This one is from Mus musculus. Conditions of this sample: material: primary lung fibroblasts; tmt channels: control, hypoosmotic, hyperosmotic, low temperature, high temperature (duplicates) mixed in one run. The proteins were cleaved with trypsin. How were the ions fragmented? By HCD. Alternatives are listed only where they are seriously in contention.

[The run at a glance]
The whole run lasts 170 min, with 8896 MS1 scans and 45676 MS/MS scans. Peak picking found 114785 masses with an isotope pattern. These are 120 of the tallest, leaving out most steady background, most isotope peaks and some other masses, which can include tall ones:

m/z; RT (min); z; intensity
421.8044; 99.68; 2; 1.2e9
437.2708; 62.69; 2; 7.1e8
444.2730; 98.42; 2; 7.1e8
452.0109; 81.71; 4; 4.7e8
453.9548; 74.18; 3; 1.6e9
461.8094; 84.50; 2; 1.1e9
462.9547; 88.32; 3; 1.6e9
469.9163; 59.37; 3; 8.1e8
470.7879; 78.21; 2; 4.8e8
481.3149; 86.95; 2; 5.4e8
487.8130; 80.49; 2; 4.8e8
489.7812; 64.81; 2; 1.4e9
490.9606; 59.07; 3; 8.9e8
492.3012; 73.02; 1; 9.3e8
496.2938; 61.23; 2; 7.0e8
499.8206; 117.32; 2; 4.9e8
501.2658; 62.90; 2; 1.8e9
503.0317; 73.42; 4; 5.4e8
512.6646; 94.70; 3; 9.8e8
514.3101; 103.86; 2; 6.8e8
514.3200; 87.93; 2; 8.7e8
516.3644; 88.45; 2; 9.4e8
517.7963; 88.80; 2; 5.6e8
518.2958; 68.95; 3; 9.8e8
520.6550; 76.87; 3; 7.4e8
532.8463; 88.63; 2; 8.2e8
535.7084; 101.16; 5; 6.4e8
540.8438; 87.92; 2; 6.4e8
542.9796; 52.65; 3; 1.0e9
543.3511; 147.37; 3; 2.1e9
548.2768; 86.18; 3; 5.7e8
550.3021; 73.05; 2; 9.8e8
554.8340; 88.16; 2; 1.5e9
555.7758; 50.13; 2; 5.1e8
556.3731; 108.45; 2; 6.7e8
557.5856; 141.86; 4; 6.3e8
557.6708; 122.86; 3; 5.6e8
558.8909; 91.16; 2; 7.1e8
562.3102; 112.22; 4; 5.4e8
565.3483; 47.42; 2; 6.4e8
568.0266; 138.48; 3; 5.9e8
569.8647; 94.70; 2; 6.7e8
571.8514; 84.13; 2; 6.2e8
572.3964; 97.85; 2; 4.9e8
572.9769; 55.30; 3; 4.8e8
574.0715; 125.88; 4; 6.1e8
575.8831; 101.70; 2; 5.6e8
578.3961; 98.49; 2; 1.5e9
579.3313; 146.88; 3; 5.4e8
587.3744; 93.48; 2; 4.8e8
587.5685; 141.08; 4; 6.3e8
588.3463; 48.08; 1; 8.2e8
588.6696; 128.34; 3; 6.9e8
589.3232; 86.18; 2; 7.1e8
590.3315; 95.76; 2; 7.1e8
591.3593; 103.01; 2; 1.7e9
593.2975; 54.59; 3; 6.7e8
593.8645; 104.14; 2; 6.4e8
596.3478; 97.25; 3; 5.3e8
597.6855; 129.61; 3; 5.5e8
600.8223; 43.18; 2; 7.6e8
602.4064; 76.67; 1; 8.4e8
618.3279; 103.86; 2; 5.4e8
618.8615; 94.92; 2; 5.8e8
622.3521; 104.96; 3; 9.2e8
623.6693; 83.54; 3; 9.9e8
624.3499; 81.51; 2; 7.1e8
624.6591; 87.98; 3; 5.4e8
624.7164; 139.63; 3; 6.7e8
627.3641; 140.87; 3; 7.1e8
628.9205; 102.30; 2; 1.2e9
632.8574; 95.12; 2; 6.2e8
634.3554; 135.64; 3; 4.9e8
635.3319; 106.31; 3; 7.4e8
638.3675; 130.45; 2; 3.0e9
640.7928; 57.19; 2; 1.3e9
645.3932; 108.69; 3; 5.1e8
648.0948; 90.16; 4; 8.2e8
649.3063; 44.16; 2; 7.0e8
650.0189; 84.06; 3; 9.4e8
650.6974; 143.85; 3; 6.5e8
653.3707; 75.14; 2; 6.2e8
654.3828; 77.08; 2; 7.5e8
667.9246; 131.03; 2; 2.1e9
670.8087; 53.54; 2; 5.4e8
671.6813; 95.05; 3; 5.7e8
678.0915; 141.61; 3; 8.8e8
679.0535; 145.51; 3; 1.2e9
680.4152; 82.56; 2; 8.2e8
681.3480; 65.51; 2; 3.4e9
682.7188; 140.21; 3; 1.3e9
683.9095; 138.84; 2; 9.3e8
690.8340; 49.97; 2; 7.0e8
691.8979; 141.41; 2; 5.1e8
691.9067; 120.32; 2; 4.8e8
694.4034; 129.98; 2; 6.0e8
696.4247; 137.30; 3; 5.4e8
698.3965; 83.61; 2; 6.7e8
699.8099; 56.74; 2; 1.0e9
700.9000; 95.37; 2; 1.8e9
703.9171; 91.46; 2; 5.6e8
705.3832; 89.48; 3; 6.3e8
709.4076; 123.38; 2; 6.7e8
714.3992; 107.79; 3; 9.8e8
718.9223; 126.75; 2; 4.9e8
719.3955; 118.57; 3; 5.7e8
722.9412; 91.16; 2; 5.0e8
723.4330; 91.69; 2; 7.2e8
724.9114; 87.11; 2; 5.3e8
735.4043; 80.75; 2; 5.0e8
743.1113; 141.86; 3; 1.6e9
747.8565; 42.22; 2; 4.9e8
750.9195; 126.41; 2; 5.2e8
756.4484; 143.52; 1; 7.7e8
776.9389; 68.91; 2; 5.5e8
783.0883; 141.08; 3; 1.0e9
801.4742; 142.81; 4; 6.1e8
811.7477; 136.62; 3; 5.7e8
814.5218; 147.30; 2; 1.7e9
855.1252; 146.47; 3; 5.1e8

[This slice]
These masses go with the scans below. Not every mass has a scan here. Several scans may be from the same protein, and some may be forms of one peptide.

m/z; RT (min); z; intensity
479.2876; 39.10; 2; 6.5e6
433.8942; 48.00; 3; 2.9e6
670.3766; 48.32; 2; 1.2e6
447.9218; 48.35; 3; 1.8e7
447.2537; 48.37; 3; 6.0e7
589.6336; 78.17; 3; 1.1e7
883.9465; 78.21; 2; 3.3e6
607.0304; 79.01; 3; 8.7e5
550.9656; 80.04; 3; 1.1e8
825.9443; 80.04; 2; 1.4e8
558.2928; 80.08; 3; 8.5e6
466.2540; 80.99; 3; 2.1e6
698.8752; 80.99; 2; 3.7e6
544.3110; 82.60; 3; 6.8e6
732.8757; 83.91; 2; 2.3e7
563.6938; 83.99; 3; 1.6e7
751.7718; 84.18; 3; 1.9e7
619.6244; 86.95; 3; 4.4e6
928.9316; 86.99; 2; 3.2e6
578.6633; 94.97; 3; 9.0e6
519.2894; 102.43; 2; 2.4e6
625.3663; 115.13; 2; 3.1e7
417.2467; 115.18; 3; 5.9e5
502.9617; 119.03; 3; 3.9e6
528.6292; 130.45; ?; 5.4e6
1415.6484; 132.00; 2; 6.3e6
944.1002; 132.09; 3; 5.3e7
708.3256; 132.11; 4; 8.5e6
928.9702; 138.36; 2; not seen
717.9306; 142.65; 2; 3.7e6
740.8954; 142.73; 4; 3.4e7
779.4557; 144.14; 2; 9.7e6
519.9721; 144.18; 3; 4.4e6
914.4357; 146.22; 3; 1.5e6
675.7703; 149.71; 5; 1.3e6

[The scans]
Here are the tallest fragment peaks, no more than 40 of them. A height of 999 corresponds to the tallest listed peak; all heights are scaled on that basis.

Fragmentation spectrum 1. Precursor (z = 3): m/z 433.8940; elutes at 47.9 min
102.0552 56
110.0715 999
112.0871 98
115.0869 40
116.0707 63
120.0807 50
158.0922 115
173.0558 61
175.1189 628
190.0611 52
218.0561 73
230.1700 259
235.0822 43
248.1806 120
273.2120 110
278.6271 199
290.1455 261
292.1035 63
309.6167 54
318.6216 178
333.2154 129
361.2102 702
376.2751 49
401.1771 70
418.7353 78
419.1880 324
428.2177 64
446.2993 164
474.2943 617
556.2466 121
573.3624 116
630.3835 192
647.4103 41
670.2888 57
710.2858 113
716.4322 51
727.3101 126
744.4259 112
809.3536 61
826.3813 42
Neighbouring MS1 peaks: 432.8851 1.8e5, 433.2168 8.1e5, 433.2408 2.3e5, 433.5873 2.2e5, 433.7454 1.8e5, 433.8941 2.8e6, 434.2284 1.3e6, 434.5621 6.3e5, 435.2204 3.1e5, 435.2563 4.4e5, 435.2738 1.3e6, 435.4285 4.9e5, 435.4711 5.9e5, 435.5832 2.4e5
Annotation:
175.1189 y1 +R
290.1455 y2 +D
419.1880 y3 +E
556.2466 y4 +H
278.6271 y4^2
670.2888 y5 +N
727.3101 y6 +G
826.3813 y7 +V
361.2102 b1 +(+229.16)-M
474.2943 b2 +I
573.3624 b3 +V
630.3835 b4 +G
744.4259 b5 +N
158.0922 y1-17
401.1771 y3-18
710.2858 y6-17
809.3536 y7-17
333.2154 a1
446.2993 a2
716.4322 a5
428.2177 precursor-17^3
102.0552 imm E
110.0715 imm H
112.0871 imm R-17
230.1700 whole tag
Proposed sequence: (+229.16)-MIVGNHEDR
Conf.: high
Next best: -
Source protein: Glycerol-3-phosphate acyltransferase 4 (Gpat4, Q8K2C8)

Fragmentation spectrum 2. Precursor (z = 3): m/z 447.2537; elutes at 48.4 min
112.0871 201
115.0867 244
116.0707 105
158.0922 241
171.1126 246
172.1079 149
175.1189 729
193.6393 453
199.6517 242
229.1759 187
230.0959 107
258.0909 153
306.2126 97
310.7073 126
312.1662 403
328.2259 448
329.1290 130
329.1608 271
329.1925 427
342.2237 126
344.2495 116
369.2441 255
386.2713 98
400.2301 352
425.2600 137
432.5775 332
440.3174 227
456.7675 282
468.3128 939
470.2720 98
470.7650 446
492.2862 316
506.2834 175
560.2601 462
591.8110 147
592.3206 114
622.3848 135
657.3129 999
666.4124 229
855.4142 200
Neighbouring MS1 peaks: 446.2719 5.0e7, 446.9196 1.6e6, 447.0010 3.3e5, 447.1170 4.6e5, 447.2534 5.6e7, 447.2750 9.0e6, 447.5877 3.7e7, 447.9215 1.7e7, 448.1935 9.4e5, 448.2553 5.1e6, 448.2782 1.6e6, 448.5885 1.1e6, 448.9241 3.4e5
Annotation:
175.1189 y1 +R
329.1925 y3 +PG
400.2301 y4 +A
560.2601 y5 +C(+57.02)
657.3129 y6 +P
329.1608 y6^2
855.4142 y8 +PT
386.2713 b1 +(+229.16)-R
193.6393 b1^2
342.2237 b4^2 +VPT
470.7650 b6^2 +PC(+57.02)
506.2834 b7^2 +A
158.0922 y1-17
312.1662 y3-17
468.3128 b2-17
666.4124 b4-17
230.0959 int PC(+57.02)-28
258.0909 int PC(+57.02)
329.1290 int PC(+57.02)A
112.0871 imm R-17
Proposed sequence: (+229.16)-RVPTPC(+57.02)APGR
Conf.: high
Next best: -
Source protein: Latent-transforming growth factor beta-binding protein 4 (Ltbp4, Q8K4G1)

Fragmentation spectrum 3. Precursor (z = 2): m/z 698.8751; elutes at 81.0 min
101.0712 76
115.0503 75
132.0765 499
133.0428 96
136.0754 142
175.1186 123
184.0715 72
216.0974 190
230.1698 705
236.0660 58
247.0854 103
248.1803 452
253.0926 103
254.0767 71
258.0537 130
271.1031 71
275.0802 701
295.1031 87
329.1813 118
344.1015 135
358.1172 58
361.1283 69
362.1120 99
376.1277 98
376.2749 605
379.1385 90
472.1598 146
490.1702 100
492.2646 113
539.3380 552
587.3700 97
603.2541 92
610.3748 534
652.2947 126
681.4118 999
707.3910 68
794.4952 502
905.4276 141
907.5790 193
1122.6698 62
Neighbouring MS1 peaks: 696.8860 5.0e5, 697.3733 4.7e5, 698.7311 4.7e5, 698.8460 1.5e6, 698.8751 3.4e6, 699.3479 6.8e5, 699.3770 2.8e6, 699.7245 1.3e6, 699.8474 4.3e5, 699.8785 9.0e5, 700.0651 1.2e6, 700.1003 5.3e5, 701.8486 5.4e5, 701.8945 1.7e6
Annotation:
376.2749 y1 +K(+229.16)
539.3380 y2 +Y
610.3748 y3 +A
681.4118 y4 +A
794.4952 y5 +I
907.5790 y6 +L
1122.6698 y8 +SQ
275.0802 b2 +NC(+57.02)
362.1120 b3 +S
490.1702 b4 +Q
603.2541 b5 +L
258.0537 b2-17
344.1015 b3-18
472.1598 b4-18
247.0854 a2
216.0974 int SQ
329.1813 int SQL
358.1172 int C(+57.02)SQ-18
376.1277 int C(+57.02)SQ
101.0712 imm Q
133.0428 imm C(cam)
136.0754 imm Y
230.1698 whole tag
Proposed sequence: NC(+57.02)SQLIAAYK(+229.16)
Conf.: high
Next best: -
Source protein: E3 ubiquitin-protein ligase HECTD1 (Hectd1, Q69ZR2)

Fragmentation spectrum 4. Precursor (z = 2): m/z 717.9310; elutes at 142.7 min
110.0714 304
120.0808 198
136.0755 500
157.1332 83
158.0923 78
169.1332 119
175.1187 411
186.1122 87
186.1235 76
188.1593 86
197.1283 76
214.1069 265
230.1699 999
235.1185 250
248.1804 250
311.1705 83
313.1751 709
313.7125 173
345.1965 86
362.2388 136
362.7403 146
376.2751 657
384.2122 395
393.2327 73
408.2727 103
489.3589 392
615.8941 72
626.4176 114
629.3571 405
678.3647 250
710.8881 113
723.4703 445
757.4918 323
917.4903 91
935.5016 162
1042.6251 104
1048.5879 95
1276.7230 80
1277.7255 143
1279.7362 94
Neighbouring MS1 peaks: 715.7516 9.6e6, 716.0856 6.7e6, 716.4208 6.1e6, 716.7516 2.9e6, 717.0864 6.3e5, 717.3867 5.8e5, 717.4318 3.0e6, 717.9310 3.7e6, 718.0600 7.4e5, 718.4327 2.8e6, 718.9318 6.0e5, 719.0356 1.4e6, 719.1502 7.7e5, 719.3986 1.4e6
Annotation:
175.1187 y1 +R
757.4918 y7
1042.6251 y10 +GLD
393.2327 b1 +(+229.16)-Y
678.3647 b4 +GLD
935.5016 b7 +LGS
1048.5879 b8 +L
158.0923 y1-17
917.4903 b7-18
136.0755 imm Y
230.1699 whole tag
Proposed sequence: (+229.16)-YGLDLGSLLVR
Conf.: high
Next best: -
Source protein: Regulator of G-protein signaling 12 (Rgs12, Q8CGE9)

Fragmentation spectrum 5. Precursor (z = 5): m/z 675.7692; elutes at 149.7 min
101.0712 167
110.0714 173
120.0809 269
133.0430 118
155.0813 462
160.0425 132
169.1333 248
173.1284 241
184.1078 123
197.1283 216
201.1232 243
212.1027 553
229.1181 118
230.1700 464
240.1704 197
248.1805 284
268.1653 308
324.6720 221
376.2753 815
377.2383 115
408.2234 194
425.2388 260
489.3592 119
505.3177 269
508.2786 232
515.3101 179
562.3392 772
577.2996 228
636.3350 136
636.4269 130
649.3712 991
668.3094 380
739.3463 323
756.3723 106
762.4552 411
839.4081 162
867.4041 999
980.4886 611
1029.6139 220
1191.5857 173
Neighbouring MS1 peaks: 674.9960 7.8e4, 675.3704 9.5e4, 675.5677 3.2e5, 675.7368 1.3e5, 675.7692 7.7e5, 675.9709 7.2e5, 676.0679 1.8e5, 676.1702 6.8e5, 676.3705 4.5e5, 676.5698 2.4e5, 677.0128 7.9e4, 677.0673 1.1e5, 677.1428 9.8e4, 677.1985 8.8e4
Annotation:
376.2753 y1 +K(+229.16)
505.3177 y2 +E
562.3392 y3 +G
649.3712 y4 +S
762.4552 y5 +L
1029.6139 y8 +PGI
515.3101 y8^2
377.2383 b1 +(+229.16)-F
508.2786 b2 +M
668.3094 b3 +C(+57.02)
739.3463 b4 +A
867.4041 b5 +Q
980.4886 b6 +L
1191.5857 b8 +PN
839.4081 a5
155.0813 int PG
169.1333 int PV-28
173.1284 int SI-28
184.1078 int PN-28
197.1283 int PV
201.1232 int SI
212.1027 int PN
229.1181 int LD
268.1653 int PGI
408.2234 int PNPV
425.2388 int PVLD
636.3350 int PNPVLD
101.0712 imm Q
120.0809 imm F
133.0430 imm C(cam)
230.1700 whole tag
Proposed sequence: (+229.16)-FMC(+57.02)AQLPNPVLDSISIIDTPGILSGEK(+229.16) picked at isotope +1
Conf.: high
Next best: -
Source protein: EH domain-containing protein 1 (Ehd1, Q9WVK4)

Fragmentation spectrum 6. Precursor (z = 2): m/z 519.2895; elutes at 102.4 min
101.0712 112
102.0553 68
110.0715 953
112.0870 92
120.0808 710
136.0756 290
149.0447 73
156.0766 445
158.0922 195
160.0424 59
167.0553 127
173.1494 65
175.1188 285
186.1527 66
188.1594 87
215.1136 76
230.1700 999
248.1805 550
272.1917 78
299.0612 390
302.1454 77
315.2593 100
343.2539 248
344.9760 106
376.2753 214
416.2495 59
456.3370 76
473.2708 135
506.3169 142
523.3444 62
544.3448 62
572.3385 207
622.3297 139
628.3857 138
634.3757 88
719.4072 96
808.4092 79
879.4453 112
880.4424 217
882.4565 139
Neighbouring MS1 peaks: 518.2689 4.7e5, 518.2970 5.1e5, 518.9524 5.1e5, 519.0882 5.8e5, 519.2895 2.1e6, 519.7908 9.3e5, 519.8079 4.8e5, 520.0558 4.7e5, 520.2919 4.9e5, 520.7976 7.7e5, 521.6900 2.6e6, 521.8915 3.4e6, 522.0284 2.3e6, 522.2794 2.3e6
Annotation:
175.1188 y1 +R
622.3297 y6
416.2495 b1 +(+229.16)-W
473.2708 b2 +G
572.3385 b3 +V
719.4072 b4 +F
158.0922 y1-17
215.1136 y2-17
302.1454 y3-17
544.3448 a3
112.0870 imm R-17
120.0808 imm F
230.1700 whole tag
Proposed sequence: (+229.16)-WGVFSGR
Conf.: high
Next best: -
Source protein: Angiotensin-converting enzyme (Ace, P09470)

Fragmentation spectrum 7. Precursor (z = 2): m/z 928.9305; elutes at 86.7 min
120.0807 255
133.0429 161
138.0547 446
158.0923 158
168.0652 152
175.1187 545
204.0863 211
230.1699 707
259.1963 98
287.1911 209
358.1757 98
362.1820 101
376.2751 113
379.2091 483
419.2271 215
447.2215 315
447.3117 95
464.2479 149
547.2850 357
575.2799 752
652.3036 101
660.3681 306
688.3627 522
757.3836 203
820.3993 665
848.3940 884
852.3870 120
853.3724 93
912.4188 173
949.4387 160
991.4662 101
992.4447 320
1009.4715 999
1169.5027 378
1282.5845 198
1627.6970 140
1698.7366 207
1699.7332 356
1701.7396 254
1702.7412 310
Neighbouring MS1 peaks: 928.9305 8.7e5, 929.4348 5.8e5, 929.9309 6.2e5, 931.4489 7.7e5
Annotation:
175.1187 y1 +R
379.2091 y3 +GF
652.3036 y6 +GSE
912.4188 y8 +PY
1009.4715 y9 +P
1169.5027 y10 +C(+57.02)
1282.5845 y11 +L
287.1911 b1 +(+229.16)-G
447.2215 b2 +C(+57.02)
575.2799 b3 +Q
688.3627 b4 +L
848.3940 b5 +C(+57.02)
158.0923 y1-17
362.1820 y3-17
991.4662 y9-18
992.4447 y9-17
259.1963 a1
419.2271 a2
547.2850 a3
660.3681 a4
820.3993 a5
358.1757 int PPY
120.0807 imm F
133.0429 imm C(cam)
230.1699 whole tag
Proposed sequence: (+229.16)-GC(+57.02)QLC(+57.02)PPYGSEGFR
Conf.: high
Next best: -
Source protein: Latent-transforming growth factor beta-binding protein 4 (Ltbp4, Q8K4G1)

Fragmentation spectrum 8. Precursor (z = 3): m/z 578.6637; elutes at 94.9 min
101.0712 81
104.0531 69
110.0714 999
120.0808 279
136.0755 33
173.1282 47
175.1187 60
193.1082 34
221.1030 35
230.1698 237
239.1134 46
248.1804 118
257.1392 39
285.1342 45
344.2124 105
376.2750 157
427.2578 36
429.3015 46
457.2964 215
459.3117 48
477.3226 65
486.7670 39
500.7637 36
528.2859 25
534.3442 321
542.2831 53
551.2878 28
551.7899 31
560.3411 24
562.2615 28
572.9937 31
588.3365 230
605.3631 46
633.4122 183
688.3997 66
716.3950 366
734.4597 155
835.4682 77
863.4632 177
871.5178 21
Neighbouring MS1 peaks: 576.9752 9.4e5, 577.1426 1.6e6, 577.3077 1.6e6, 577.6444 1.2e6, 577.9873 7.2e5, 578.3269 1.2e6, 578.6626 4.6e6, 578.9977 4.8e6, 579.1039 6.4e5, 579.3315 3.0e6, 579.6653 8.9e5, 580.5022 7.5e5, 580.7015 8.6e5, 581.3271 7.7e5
Annotation:
376.2750 y1 +K(+229.16)
477.3226 y2 +T
534.3442 y3 +G
633.4122 y4 +V
734.4597 y5 +T
871.5178 y6 +H
344.2124 b1 +(+229.16)-N
457.2964 b2 +L
588.3365 b3 +M
716.3950 b4 +Q
863.4632 b5 +F
500.7637 b6^2 +H
551.2878 b7^2 +T
459.3117 y2-18
427.2578 y6-18^2
542.2831 b7-18^2
429.3015 a2
560.3411 a3
688.3997 a4
835.4682 a5
221.1030 int HT-18
239.1134 int HT
257.1392 int FH-28
285.1342 int FH
101.0712 imm Q
104.0531 imm M
110.0714 imm H
120.0808 imm F
230.1698 whole tag
551.7899 b7^2 iso1
Proposed sequence: (+229.16)-NLMQFHTVGTK(+229.16)
Conf.: high
Next best: -
Source protein: ATP-dependent RNA helicase DHX30 (Dhx30, Q99PU8)

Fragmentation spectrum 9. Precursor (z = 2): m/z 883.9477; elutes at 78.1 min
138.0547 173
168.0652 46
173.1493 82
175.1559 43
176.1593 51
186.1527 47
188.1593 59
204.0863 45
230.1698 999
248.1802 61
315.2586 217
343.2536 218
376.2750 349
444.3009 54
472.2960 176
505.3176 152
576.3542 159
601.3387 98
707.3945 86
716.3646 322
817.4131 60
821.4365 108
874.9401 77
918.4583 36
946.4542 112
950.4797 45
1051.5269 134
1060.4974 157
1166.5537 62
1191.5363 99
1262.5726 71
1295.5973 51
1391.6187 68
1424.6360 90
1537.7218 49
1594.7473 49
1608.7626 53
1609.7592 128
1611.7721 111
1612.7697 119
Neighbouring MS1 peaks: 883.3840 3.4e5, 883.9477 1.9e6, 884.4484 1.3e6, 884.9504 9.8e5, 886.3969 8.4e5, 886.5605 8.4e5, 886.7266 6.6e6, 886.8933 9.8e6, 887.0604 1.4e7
Annotation:
376.2750 y1 +K(+229.16)
505.3176 y2 +E
576.3542 y3 +A
707.3945 y4 +M
821.4365 y5 +N
950.4797 y6 +E
1051.5269 y7 +T
1166.5537 y8 +D
1295.5973 y9 +E
1424.6360 y10 +E
343.2536 b1 +(+229.16)-I
472.2960 b2 +E
601.3387 b3 +E
716.3646 b4 +D
817.4131 b5 +T
946.4542 b6 +E
1060.4974 b7 +N
1191.5363 b8 +M
1262.5726 b9 +A
1391.6187 b10 +E
315.2586 a1
444.3009 a2
918.4583 a6
874.9401 precursor-18^2
230.1698 whole tag
Proposed sequence: (+229.16)-IEEDTENMAEK(+229.16)
Conf.: high
Next best: -
Source protein: Vacuolar protein sorting-associated protein 37B (Vps37b, Q8R0J7)

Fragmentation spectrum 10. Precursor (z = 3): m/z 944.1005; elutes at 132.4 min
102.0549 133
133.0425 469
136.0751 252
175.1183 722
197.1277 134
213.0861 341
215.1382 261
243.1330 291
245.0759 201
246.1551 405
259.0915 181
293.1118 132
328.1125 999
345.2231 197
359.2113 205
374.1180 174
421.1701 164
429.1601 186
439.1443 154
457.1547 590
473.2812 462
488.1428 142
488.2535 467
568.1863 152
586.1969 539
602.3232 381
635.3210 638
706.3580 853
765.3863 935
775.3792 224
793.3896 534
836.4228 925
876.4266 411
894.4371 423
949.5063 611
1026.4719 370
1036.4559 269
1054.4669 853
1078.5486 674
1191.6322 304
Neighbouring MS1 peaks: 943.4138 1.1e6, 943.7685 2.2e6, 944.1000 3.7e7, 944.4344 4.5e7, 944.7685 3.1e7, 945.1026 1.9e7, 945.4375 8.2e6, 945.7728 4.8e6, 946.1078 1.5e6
Annotation:
175.1183 y1 +R
246.1551 y2 +A
345.2231 y3 +V
473.2812 y4 +Q
602.3232 y5 +E
765.3863 y6 +Y
836.4228 y7 +A
949.5063 y8 +L
1078.5486 y9 +E
1191.6322 y10 +I
359.2113 b1 +(+229.16)-E
488.2535 b2 +E
635.3210 b3 +F
706.3580 b4 +A
793.3896 b5 +S
894.4371 b6 +T
1054.4669 b7 +C(+57.02)
775.3792 b5-18
876.4266 b6-18
1036.4559 b7-18
1026.4719 a7
213.0861 int PD
215.1382 int EI-28
243.1330 int EI
245.0759 int DE
259.0915 int EE
293.1118 int YE
328.1125 int PDD
374.1180 int DEE
421.1701 int YEQ
457.1547 int PDDE
488.1428 int C(+57.02)PDD
586.1969 int PDDEE
102.0549 imm E
133.0425 imm C(cam)
136.0751 imm Y
Proposed sequence: (+229.16)-EEFASTC(+57.02)PDDEEIELAYEQVAR
Conf.: high
Next best: -
Source protein: Chloride intracellular channel protein 1 (Clic1, Q9Z1Q5)

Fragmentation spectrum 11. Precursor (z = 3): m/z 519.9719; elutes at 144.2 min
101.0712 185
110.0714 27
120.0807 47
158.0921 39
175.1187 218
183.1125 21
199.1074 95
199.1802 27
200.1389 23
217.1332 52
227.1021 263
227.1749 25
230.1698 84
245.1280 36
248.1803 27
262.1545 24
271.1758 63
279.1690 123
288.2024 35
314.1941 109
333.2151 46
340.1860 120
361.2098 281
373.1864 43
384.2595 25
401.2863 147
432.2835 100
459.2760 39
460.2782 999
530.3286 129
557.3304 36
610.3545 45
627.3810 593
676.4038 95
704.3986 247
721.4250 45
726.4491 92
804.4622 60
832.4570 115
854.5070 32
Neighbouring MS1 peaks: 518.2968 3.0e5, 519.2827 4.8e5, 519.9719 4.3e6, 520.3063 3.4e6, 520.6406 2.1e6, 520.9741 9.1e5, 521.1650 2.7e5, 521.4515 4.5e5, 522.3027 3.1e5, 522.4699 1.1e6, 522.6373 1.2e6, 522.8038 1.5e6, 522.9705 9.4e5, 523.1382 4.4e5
Annotation:
175.1187 y1 +R
288.2024 y2 +L
401.2863 y3 +I
530.3286 y4 +E
627.3810 y5 +P
314.1941 y5^2
726.4491 y6 +V
854.5070 y7 +Q
361.2098 b1 +(+229.16)-M
460.2782 b2 +V
557.3304 b3 +P
704.3986 b4 +F
832.4570 b5 +Q
158.0921 y1-17
271.1758 y2-17
384.2595 y3-17
610.3545 y5-17
333.2151 a1
432.2835 a2
676.4038 a4
804.4622 a5
199.1074 int PE-28
199.1802 int IL-28
217.1332 int PF-28
227.1021 int PE
227.1749 int IL
245.1280 int PF
340.1860 int PEI
373.1864 int PFQ
101.0712 imm Q
120.0807 imm F
230.1698 whole tag
Proposed sequence: (+229.16)-MVPFQVPEILR
Conf.: high
Next best: -
Source protein: ATP-dependent RNA helicase DHX30 (Dhx30, Q99PU8)

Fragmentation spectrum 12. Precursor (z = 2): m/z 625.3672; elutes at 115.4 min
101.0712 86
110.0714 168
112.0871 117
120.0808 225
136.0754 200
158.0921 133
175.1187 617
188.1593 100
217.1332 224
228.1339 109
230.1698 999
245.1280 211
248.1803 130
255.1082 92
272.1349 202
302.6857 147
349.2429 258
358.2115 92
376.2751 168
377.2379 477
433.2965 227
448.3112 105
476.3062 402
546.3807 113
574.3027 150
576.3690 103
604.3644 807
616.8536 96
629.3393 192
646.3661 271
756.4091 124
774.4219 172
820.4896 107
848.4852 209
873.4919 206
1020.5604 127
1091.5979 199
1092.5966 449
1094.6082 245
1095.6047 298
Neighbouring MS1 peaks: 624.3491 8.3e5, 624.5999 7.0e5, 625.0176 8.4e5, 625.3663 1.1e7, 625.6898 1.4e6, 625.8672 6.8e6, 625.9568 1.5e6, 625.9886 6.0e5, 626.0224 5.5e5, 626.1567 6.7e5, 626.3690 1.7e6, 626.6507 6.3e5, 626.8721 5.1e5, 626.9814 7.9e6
Annotation:
175.1187 y1 +R
646.3661 y5
774.4219 y6 +Q
873.4919 y7 +V
377.2379 b1 +(+229.16)-F
476.3062 b2 +V
604.3644 b3 +Q
848.4852 b5 +PF
158.0921 y1-17
272.1349 y2-17
629.3393 y5-17
349.2429 a1
448.3112 a2
576.3690 a3
820.4896 a5
616.8536 precursor-17^2
217.1332 int PF-28
228.1339 int VQ
245.1280 int PF
358.2115 int PFL
101.0712 imm Q
112.0871 imm R-17
120.0808 imm F
230.1698 whole tag
Proposed sequence: (+229.16)-FVQPFLNR
Conf.: high
Next best: -
Source protein: GPI-anchor transamidase component PIGS (Pigs, Q6PD26)

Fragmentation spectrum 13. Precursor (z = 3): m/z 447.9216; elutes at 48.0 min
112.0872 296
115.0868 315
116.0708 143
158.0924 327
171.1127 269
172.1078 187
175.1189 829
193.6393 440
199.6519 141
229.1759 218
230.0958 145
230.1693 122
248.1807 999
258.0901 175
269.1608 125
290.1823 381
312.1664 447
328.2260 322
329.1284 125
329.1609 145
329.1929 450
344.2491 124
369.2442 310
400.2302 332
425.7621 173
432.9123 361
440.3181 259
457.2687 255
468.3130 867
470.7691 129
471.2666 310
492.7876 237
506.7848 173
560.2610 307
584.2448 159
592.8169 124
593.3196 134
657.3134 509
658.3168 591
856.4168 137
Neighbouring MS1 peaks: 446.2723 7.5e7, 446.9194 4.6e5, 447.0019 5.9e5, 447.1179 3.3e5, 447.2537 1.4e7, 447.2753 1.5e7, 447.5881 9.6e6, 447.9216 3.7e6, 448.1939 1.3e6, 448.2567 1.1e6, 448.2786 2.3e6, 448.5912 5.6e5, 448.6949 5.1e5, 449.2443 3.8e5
Annotation:
175.1189 y1 +R
329.1929 y3 +PG
400.2302 y4 +A
560.2610 y5 +C(+57.02)
657.3134 y6 +P
329.1609 y6^2
193.6393 b1^2 +(+229.16)-R
470.7691 b6^2
158.0924 y1-17
312.1664 y3-17
468.3130 b2-17
329.1284 int PC(+57.02)A
112.0872 imm R-17
230.1693 whole tag
471.2666 b6^2 iso1
658.3168 y6 iso1
Proposed sequence: (+229.16)-RVPTPC(+57.02)APGR picked at isotope +2
Conf.: high
Next best: -
Source protein: Latent-transforming growth factor beta-binding protein 4 (Ltbp4, Q8K4G1)

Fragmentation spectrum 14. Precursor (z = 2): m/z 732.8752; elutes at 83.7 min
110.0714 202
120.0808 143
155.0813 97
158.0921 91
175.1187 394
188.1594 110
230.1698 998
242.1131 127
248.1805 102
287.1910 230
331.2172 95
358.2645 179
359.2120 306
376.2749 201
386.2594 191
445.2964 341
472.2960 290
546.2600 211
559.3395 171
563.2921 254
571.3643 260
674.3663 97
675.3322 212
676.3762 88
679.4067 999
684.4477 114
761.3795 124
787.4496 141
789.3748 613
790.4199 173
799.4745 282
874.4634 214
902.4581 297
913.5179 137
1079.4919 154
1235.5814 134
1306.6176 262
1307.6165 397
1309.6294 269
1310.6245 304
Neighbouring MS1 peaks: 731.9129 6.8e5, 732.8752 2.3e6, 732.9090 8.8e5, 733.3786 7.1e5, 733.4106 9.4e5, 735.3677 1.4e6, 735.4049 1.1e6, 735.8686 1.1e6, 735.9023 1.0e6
Annotation:
175.1187 y1 +R
563.2921 y5
676.3762 y6 +L
790.4199 y7 +N
1079.4919 y9 +C(+57.02)E
287.1910 b1 +(+229.16)-G
386.2594 b2 +V
675.3322 b4 +C(+57.02)E
789.3748 b5 +N
902.4581 b6 +L
158.0921 y1-17
358.2645 a2
761.3795 a5
874.4634 a6
242.1131 int PGS
120.0808 imm F
230.1698 whole tag
Proposed sequence: (+229.16)-GVC(+57.02)ENLPGSFR
Conf.: high
Next best: -
Source protein: Latent-transforming growth factor beta-binding protein 4 (Ltbp4, Q8K4G1)

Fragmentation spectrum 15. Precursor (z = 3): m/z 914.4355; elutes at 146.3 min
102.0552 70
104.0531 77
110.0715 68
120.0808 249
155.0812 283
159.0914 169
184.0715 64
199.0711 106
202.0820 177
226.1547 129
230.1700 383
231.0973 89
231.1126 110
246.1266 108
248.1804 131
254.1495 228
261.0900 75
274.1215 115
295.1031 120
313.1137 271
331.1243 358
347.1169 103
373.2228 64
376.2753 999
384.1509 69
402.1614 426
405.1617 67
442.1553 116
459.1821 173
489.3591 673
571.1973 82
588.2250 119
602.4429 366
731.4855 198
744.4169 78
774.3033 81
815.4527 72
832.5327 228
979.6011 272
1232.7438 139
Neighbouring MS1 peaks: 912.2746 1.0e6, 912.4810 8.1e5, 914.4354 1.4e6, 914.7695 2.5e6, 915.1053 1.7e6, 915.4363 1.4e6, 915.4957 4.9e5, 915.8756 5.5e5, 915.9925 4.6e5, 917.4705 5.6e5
Annotation:
376.2753 y1 +K(+229.16)
489.3591 y2 +I
602.4429 y3 +L
731.4855 y4 +E
832.5327 y5 +T
979.6011 y6 +F
1232.7438 y9 +PGV
331.1243 b3 +(+42.01)-SSN
402.1614 b4 +A
459.1821 b5 +G
588.2250 b6 +E
774.3033 b7 +W
199.0711 b2-18
313.1137 b3-18
384.1509 b4-18
442.1553 b5-17
571.1973 b6-17
102.0552 a1
155.0812 int PG
184.0715 int SN-18
202.0820 int SN
231.0973 int TE
246.1266 int C(+57.02)L-28
254.1495 int PGV
261.0900 int ME
274.1215 int C(+57.02)L
347.1169 int WC(+57.02)
405.1617 int C(+57.02)LM
104.0531 imm M
120.0808 imm F
159.0914 imm W
230.1700 whole tag
Proposed sequence: (+42.01)-SSNAGEWC(+57.02)LMESDPGVFTELIK(+229.16)
Conf.: high
Next best: -
Source protein: Ubiquitin carboxyl-terminal hydrolase isozyme L5 (Uchl5, Q9WUP7)

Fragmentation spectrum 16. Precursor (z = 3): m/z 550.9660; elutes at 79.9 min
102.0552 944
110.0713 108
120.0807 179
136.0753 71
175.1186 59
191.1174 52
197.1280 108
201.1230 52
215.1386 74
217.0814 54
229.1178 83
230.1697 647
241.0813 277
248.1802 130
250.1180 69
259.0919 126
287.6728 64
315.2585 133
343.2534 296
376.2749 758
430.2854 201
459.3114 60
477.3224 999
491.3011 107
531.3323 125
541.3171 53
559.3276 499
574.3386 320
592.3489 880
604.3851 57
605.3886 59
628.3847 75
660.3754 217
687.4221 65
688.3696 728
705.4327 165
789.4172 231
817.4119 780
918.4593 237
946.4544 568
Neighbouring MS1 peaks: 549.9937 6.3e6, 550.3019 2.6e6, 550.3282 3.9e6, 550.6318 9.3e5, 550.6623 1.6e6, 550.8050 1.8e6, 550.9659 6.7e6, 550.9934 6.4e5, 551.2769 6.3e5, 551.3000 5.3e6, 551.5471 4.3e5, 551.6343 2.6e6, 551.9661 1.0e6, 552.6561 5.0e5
Annotation:
376.2749 y1 +K(+229.16)
477.3224 y2 +T
592.3489 y3 +D
705.4327 y4 +L
343.2534 b1 +(+229.16)-I
430.2854 b2 +S
559.3276 b3 +E
688.3696 b4 +E
817.4119 b5 +E
946.4544 b6 +E
459.3114 y2-18
574.3386 y3-18
287.6728 y3-18^2
687.4221 y4-18
541.3171 b3-18
315.2585 a1
531.3323 a3
660.3754 a4
789.4172 a5
918.4593 a6
201.1230 int LD-28
217.0814 int SE
229.1178 int LD
241.0813 int EE-18
259.0919 int EE
102.0552 imm E
230.1697 whole tag
Proposed sequence: (+229.16)-ISEEEELDTK(+229.16)
Conf.: high
Next best: -
Source protein: Astrocytic phosphoprotein PEA-15 (Pea15, Q62048)

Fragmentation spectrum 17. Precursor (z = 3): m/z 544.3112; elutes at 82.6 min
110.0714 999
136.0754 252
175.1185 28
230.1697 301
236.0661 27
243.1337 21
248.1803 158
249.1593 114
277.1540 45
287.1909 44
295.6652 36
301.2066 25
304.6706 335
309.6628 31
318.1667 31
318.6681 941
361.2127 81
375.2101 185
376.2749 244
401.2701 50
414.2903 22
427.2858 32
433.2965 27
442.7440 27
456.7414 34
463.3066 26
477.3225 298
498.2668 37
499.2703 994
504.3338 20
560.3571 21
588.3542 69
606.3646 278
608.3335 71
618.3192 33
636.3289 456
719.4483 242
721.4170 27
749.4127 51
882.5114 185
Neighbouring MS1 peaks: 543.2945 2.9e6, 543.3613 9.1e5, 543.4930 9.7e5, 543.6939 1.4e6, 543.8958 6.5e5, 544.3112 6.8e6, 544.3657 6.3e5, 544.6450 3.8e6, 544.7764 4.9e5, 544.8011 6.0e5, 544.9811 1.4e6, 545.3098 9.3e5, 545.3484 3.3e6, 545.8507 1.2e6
Annotation:
376.2749 y1 +K(+229.16)
477.3225 y2 +T
606.3646 y3 +E
719.4483 y4 +L
882.5114 y5 +Y
287.1909 b1 +(+229.16)-G
499.2703 b3 +PD
636.3289 b4 +H
318.6681 b4^2
749.4127 b5 +L
375.2101 b5^2
456.7414 b6^2 +Y
588.3542 y3-18
618.3192 b4-18
309.6628 b4-18^2
608.3335 a4
721.4170 a5
243.1337 int LE
249.1593 int LY-28
277.1540 int LY
110.0714 imm H
136.0754 imm Y
230.1697 whole tag
Proposed sequence: (+229.16)-GPDHLYLETK(+229.16)
Conf.: high
Next best: -
Source protein: ADAMTS-like protein 1 (Adamtsl1, Q8BLI0)

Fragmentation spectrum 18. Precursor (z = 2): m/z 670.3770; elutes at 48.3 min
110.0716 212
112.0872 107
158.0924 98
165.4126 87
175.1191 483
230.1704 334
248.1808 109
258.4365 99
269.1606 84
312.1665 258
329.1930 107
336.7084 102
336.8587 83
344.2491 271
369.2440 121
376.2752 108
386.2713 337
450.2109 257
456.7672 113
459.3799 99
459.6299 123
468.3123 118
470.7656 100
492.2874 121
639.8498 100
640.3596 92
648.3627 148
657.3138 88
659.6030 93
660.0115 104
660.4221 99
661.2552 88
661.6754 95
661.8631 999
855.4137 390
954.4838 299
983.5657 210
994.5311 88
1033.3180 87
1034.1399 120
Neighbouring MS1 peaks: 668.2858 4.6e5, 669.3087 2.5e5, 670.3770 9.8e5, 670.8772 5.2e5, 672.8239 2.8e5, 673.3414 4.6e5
The same neutral mass as scan 2, at another charge and at about the same time. The peaks in common include scan 2's b1, b6^2, y1, y3, y6 and y8.
Annotation:
175.1191 y1 +R
329.1930 y3 +PG
657.3138 y6 +PC(+57.02)A
855.4137 y8 +PT
954.4838 y9 +V
386.2713 b1 +(+229.16)-R
470.7656 b6^2
158.0924 y1-17
312.1665 y3-17
468.3123 b2-17
994.5311 b7-17
661.8631 precursor-17^2
112.0872 imm R-17
230.1704 whole tag
Proposed sequence: (+229.16)-RVPTPC(+57.02)APGR
Conf.: high
Next best: -
Source protein: Latent-transforming growth factor beta-binding protein 4 (Ltbp4, Q8K4G1)

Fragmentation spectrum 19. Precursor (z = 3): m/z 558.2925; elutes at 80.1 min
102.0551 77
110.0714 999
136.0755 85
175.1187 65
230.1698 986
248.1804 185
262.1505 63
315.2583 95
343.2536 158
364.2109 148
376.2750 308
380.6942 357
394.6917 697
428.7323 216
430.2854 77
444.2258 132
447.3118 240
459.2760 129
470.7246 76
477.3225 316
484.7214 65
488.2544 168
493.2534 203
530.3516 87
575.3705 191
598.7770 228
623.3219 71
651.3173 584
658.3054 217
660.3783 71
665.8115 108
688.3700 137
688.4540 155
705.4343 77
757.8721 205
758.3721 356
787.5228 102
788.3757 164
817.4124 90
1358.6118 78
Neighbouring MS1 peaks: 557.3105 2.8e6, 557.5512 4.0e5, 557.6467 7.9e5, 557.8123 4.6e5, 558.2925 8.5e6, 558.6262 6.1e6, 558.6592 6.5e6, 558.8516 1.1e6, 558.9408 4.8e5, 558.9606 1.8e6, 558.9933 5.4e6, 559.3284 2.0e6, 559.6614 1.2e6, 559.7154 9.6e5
Compared with scan 16, the neutral mass is about 21.98 Da heavier. Recurring here: scan 16's b1, b2, b4, b5, y1, y2 and y4.
Annotation:
376.2750 y1 +K(+229.16)
477.3225 y2 +T
705.4343 y4 +LD
428.7323 y5^2 +E(+21.98)
493.2534 y6^2 +E
665.8115 y9^2 +SEE
343.2536 b1 +(+229.16)-I
430.2854 b2 +S
688.3700 b4 +EE
817.4124 b5 +E
315.2583 a1
660.3783 a4
102.0551 imm E
230.1698 whole tag
Proposed sequence: (+229.16)-ISEEEELDTK(+229.16) with a sodium ion in place of a proton (+21.982 Da) (unlocalised)
Conf.: fairly high
Next best: -
Source protein: Astrocytic phosphoprotein PEA-15 (Pea15, Q62048)

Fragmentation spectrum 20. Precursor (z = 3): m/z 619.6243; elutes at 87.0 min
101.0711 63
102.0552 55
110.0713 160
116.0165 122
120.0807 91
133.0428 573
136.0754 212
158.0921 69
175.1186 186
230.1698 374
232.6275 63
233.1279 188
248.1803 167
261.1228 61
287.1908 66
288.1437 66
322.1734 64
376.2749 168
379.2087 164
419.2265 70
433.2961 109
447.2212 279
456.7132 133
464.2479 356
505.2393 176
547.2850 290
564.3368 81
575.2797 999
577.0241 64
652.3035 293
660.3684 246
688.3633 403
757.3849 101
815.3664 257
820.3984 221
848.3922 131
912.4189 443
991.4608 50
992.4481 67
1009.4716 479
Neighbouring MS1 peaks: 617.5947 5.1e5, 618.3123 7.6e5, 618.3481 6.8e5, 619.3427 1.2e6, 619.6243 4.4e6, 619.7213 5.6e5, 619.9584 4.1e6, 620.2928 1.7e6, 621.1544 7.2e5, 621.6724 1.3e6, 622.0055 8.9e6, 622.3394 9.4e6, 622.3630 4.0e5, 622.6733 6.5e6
The same neutral mass as scan 7, in a different charge state and at about the same time. The peaks in common include that scan's b3, b4, b5, y1, y3, y6, y8 and y9.
Annotation:
175.1186 y1 +R
379.2087 y3 +GF
652.3035 y6 +GSE
815.3664 y7 +Y
912.4189 y8 +P
456.7132 y8^2
1009.4716 y9 +P
505.2393 y9^2
287.1908 b1 +(+229.16)-G
447.2212 b2 +C(+57.02)
575.2797 b3 +Q
688.3633 b4 +L
848.3922 b5 +C(+57.02)
158.0921 y1-17
991.4608 y9-18
992.4481 y9-17
419.2265 a2
547.2850 a3
660.3684 a4
820.3984 a5
233.1279 int PY-28
261.1228 int PY
101.0711 imm Q
102.0552 imm E
120.0807 imm F
133.0428 imm C(cam)
136.0754 imm Y
230.1698 whole tag
Proposed sequence: (+229.16)-GC(+57.02)QLC(+57.02)PPYGSEGFR
Conf.: high
Next best: -
Source protein: Latent-transforming growth factor beta-binding protein 4 (Ltbp4, Q8K4G1)

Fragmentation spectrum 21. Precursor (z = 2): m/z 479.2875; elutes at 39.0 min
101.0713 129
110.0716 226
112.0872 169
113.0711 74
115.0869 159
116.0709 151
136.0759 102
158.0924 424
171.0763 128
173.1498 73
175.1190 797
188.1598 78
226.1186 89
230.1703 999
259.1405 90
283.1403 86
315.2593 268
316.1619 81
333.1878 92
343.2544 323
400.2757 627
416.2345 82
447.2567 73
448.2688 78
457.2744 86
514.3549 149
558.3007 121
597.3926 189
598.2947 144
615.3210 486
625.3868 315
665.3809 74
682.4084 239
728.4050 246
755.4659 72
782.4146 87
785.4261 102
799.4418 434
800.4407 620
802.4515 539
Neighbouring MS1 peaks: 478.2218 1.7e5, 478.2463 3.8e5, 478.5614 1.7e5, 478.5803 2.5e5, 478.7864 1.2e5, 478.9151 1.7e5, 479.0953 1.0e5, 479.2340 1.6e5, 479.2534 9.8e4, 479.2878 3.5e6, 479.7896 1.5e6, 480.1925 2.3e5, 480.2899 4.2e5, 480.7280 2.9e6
Annotation:
175.1190 y1 +R
333.1878 y3 +GT
558.3007 y5 +PQ
615.3210 y6 +G
343.2544 b1 +(+229.16)-L
400.2757 b2 +G
625.3868 b4 +PQ
682.4084 b5 +G
158.0924 y1-17
259.1405 y2-17
316.1619 y3-17
598.2947 y6-17
665.3809 b5-17
315.2593 a1
597.3926 a4
226.1186 int PQ
283.1403 int GPQ
101.0713 imm Q
112.0872 imm R-17
230.1703 whole tag
Proposed sequence: (+229.16)-LGPQGTR
Conf.: high
Next best: -
Source protein: Latent-transforming growth factor beta-binding protein 4 (Ltbp4, Q8K4G1) (or a close relative)

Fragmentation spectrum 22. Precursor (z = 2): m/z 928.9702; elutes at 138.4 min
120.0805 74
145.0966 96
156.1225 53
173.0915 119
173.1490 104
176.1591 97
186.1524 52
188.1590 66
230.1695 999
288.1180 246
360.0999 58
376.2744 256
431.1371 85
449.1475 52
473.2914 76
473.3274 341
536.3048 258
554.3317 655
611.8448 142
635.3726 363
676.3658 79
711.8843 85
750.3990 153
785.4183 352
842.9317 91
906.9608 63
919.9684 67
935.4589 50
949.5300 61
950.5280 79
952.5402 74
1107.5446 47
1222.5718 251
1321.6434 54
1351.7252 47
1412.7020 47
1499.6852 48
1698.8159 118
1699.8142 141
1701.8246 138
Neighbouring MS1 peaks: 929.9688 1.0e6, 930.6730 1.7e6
Annotation:
376.2744 y1 +K(+229.16)
536.3048 y2 +C(+57.02)
635.3726 y3 +V
919.9684 precursor-18^2
230.1695 whole tag
Proposed sequence: (+229.16)-M(+15.99)ETWSVDQVC(+57.02)K(+229.16)
Conf.: very low
Next best: (+229.16)-M(+15.99)ETWSVQDVC(+57.02)K(+229.16) [very low]
Source protein: Sterile alpha motif domain-containing protein 3 (Samd3, Q8C4H2), if the peptide is right

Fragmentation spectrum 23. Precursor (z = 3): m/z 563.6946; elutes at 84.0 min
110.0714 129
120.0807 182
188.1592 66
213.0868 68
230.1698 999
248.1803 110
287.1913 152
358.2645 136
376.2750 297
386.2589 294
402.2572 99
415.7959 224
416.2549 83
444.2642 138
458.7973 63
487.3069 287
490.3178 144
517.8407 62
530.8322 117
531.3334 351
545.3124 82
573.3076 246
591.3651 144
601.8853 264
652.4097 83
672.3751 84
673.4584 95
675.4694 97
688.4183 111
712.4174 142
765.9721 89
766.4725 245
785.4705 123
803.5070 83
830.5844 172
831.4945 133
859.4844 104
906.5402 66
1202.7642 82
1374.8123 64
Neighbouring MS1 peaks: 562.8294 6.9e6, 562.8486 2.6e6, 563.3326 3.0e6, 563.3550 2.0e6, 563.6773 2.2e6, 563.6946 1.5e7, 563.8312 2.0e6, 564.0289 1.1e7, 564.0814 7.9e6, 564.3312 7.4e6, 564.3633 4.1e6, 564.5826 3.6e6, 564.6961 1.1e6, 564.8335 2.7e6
Annotation:
376.2750 y1 +K(+229.16)
830.5844 y3 +PK(+229.16)
415.7959 y3^2
517.8407 y5^2 +GF
1202.7642 y7 +PA
601.8853 y7^2
652.4097 y8^2 +T
287.1913 b1 +(+229.16)-G
386.2589 b2 +V
487.3069 b3 +T
712.4174 b6 +PAG
859.4844 b7 +F
358.2645 a2
831.4945 a7
120.0807 imm F
230.1698 whole tag
Proposed sequence: (+229.16)-GVTPAGFPK(+229.16)K(+229.16)
Conf.: high
Next best: -
Source protein: Palladin (Palld, Q9ET54)

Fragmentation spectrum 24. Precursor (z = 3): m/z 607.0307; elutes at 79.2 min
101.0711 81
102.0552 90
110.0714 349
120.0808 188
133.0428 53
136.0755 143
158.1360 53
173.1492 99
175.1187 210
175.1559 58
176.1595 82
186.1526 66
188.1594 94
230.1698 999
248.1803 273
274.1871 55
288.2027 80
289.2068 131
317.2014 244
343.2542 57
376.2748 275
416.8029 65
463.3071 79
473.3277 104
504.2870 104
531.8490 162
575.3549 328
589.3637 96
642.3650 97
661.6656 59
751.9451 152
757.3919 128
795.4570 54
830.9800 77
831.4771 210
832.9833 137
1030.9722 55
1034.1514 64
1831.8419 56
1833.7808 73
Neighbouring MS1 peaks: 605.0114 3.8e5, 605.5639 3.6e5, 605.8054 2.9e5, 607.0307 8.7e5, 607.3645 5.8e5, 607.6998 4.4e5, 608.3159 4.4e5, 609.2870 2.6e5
Annotation:
376.2748 y1 +K(+229.16)
416.8029 y3^2 +VK(+229.16)
531.8490 y5^2 +TE
589.3637 y6^2 +D
751.9451 y9^2 +PLD
317.2014 b1 +(+229.16)-S
642.3650 b4 +PLD
757.3919 b5 +D
289.2068 a1
102.0552 imm E
230.1698 whole tag
Proposed sequence: (+229.16)-SPLDDTEVK(+229.16)K(+229.16)
Conf.: high
Next best: -
Source protein: Vesicle-associated membrane protein-associated protein B (Vapb, Q9QY76)

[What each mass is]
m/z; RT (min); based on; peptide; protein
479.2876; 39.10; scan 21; (+229.16)-LGPQGTR; Ltbp4 (or a close relative)
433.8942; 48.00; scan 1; (+229.16)-MIVGNHEDR; Gpat4
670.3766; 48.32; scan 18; (+229.16)-RVPTPC(+57.02)APGR; Ltbp4
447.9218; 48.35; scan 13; (+229.16)-RVPTPC(+57.02)APGR picked at isotope +2; Ltbp4
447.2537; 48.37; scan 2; (+229.16)-RVPTPC(+57.02)APGR; Ltbp4
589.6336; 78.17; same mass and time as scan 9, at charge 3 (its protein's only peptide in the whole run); (+229.16)-IEEDTENMAEK(+229.16); Vps37b (rests on one peptide)
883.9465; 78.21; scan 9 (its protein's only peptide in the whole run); (+229.16)-IEEDTENMAEK(+229.16); Vps37b (rests on one peptide)
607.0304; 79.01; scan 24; (+229.16)-SPLDDTEVK(+229.16)K(+229.16); Vapb
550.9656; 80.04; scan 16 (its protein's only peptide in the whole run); (+229.16)-ISEEEELDTK(+229.16); Pea15 (rests on one peptide)
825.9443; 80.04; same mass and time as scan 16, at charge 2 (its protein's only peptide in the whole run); (+229.16)-ISEEEELDTK(+229.16); Pea15 (rests on one peptide)
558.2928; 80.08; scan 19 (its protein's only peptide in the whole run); (+229.16)-ISEEEELDTK(+229.16) + a sodium ion in place of a proton (+21.982 Da) (site open); Pea15 (rests on one peptide)
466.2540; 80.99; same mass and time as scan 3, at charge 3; NC(+57.02)SQLIAAYK(+229.16); Hectd1
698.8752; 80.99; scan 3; NC(+57.02)SQLIAAYK(+229.16); Hectd1
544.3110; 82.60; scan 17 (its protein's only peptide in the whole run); (+229.16)-GPDHLYLETK(+229.16); Adamtsl1 (rests on one peptide)
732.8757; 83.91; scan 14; (+229.16)-GVC(+57.02)ENLPGSFR; Ltbp4
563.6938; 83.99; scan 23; (+229.16)-GVTPAGFPK(+229.16)K(+229.16); Palld
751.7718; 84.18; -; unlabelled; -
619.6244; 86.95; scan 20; (+229.16)-GC(+57.02)QLC(+57.02)PPYGSEGFR; Ltbp4
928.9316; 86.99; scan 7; (+229.16)-GC(+57.02)QLC(+57.02)PPYGSEGFR; Ltbp4
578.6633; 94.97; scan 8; (+229.16)-NLMQFHTVGTK(+229.16); Dhx30
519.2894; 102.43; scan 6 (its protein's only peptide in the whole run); (+229.16)-WGVFSGR; Ace (rests on one peptide)
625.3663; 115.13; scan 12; (+229.16)-FVQPFLNR; Pigs
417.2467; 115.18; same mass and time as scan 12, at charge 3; (+229.16)-FVQPFLNR; Pigs
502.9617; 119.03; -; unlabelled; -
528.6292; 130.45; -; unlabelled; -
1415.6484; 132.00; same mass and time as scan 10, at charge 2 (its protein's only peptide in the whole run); (+229.16)-EEFASTC(+57.02)PDDEEIELAYEQVAR; Clic1 (rests on one peptide)
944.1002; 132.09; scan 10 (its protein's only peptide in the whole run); (+229.16)-EEFASTC(+57.02)PDDEEIELAYEQVAR; Clic1 (rests on one peptide)
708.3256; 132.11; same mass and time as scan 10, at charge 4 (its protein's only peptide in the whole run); (+229.16)-EEFASTC(+57.02)PDDEEIELAYEQVAR; Clic1 (rests on one peptide)
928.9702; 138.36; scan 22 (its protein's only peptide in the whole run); (+229.16)-M(+15.99)ETWSVDQVC(+57.02)K(+229.16) (only a guess); Samd3, if the peptide is right (rests on one peptide)
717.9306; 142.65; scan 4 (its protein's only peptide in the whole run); (+229.16)-YGLDLGSLLVR; Rgs12 (rests on one peptide)
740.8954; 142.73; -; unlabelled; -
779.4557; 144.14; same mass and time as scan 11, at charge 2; (+229.16)-MVPFQVPEILR; Dhx30
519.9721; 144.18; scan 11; (+229.16)-MVPFQVPEILR; Dhx30
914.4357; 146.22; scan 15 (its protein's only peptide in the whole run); (+42.01)-SSNAGEWC(+57.02)LMESDPGVFTELIK(+229.16); Uchl5 (rests on one peptide)
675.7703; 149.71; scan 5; (+229.16)-FMC(+57.02)AQLPNPVLDSISIIDTPGILSGEK(+229.16) picked at isotope +1; Ehd1

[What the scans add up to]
- Scans 2, 7, 13, 14, 18, 20 and 21: 4 peptides of Latent-transforming growth factor beta-binding protein 4 (Ltbp4, Q8K4G1). These scans cover residues 442-455, 621-627, 636-645 and 728-738 of its 1666 residues. 1 of the peptides could also come from a close relative.
- Scans 8 and 11: 2 peptides of ATP-dependent RNA helicase DHX30 (Dhx30, Q99PU8). These scans cover residues 287-297 and 826-836 of its 1217 residues.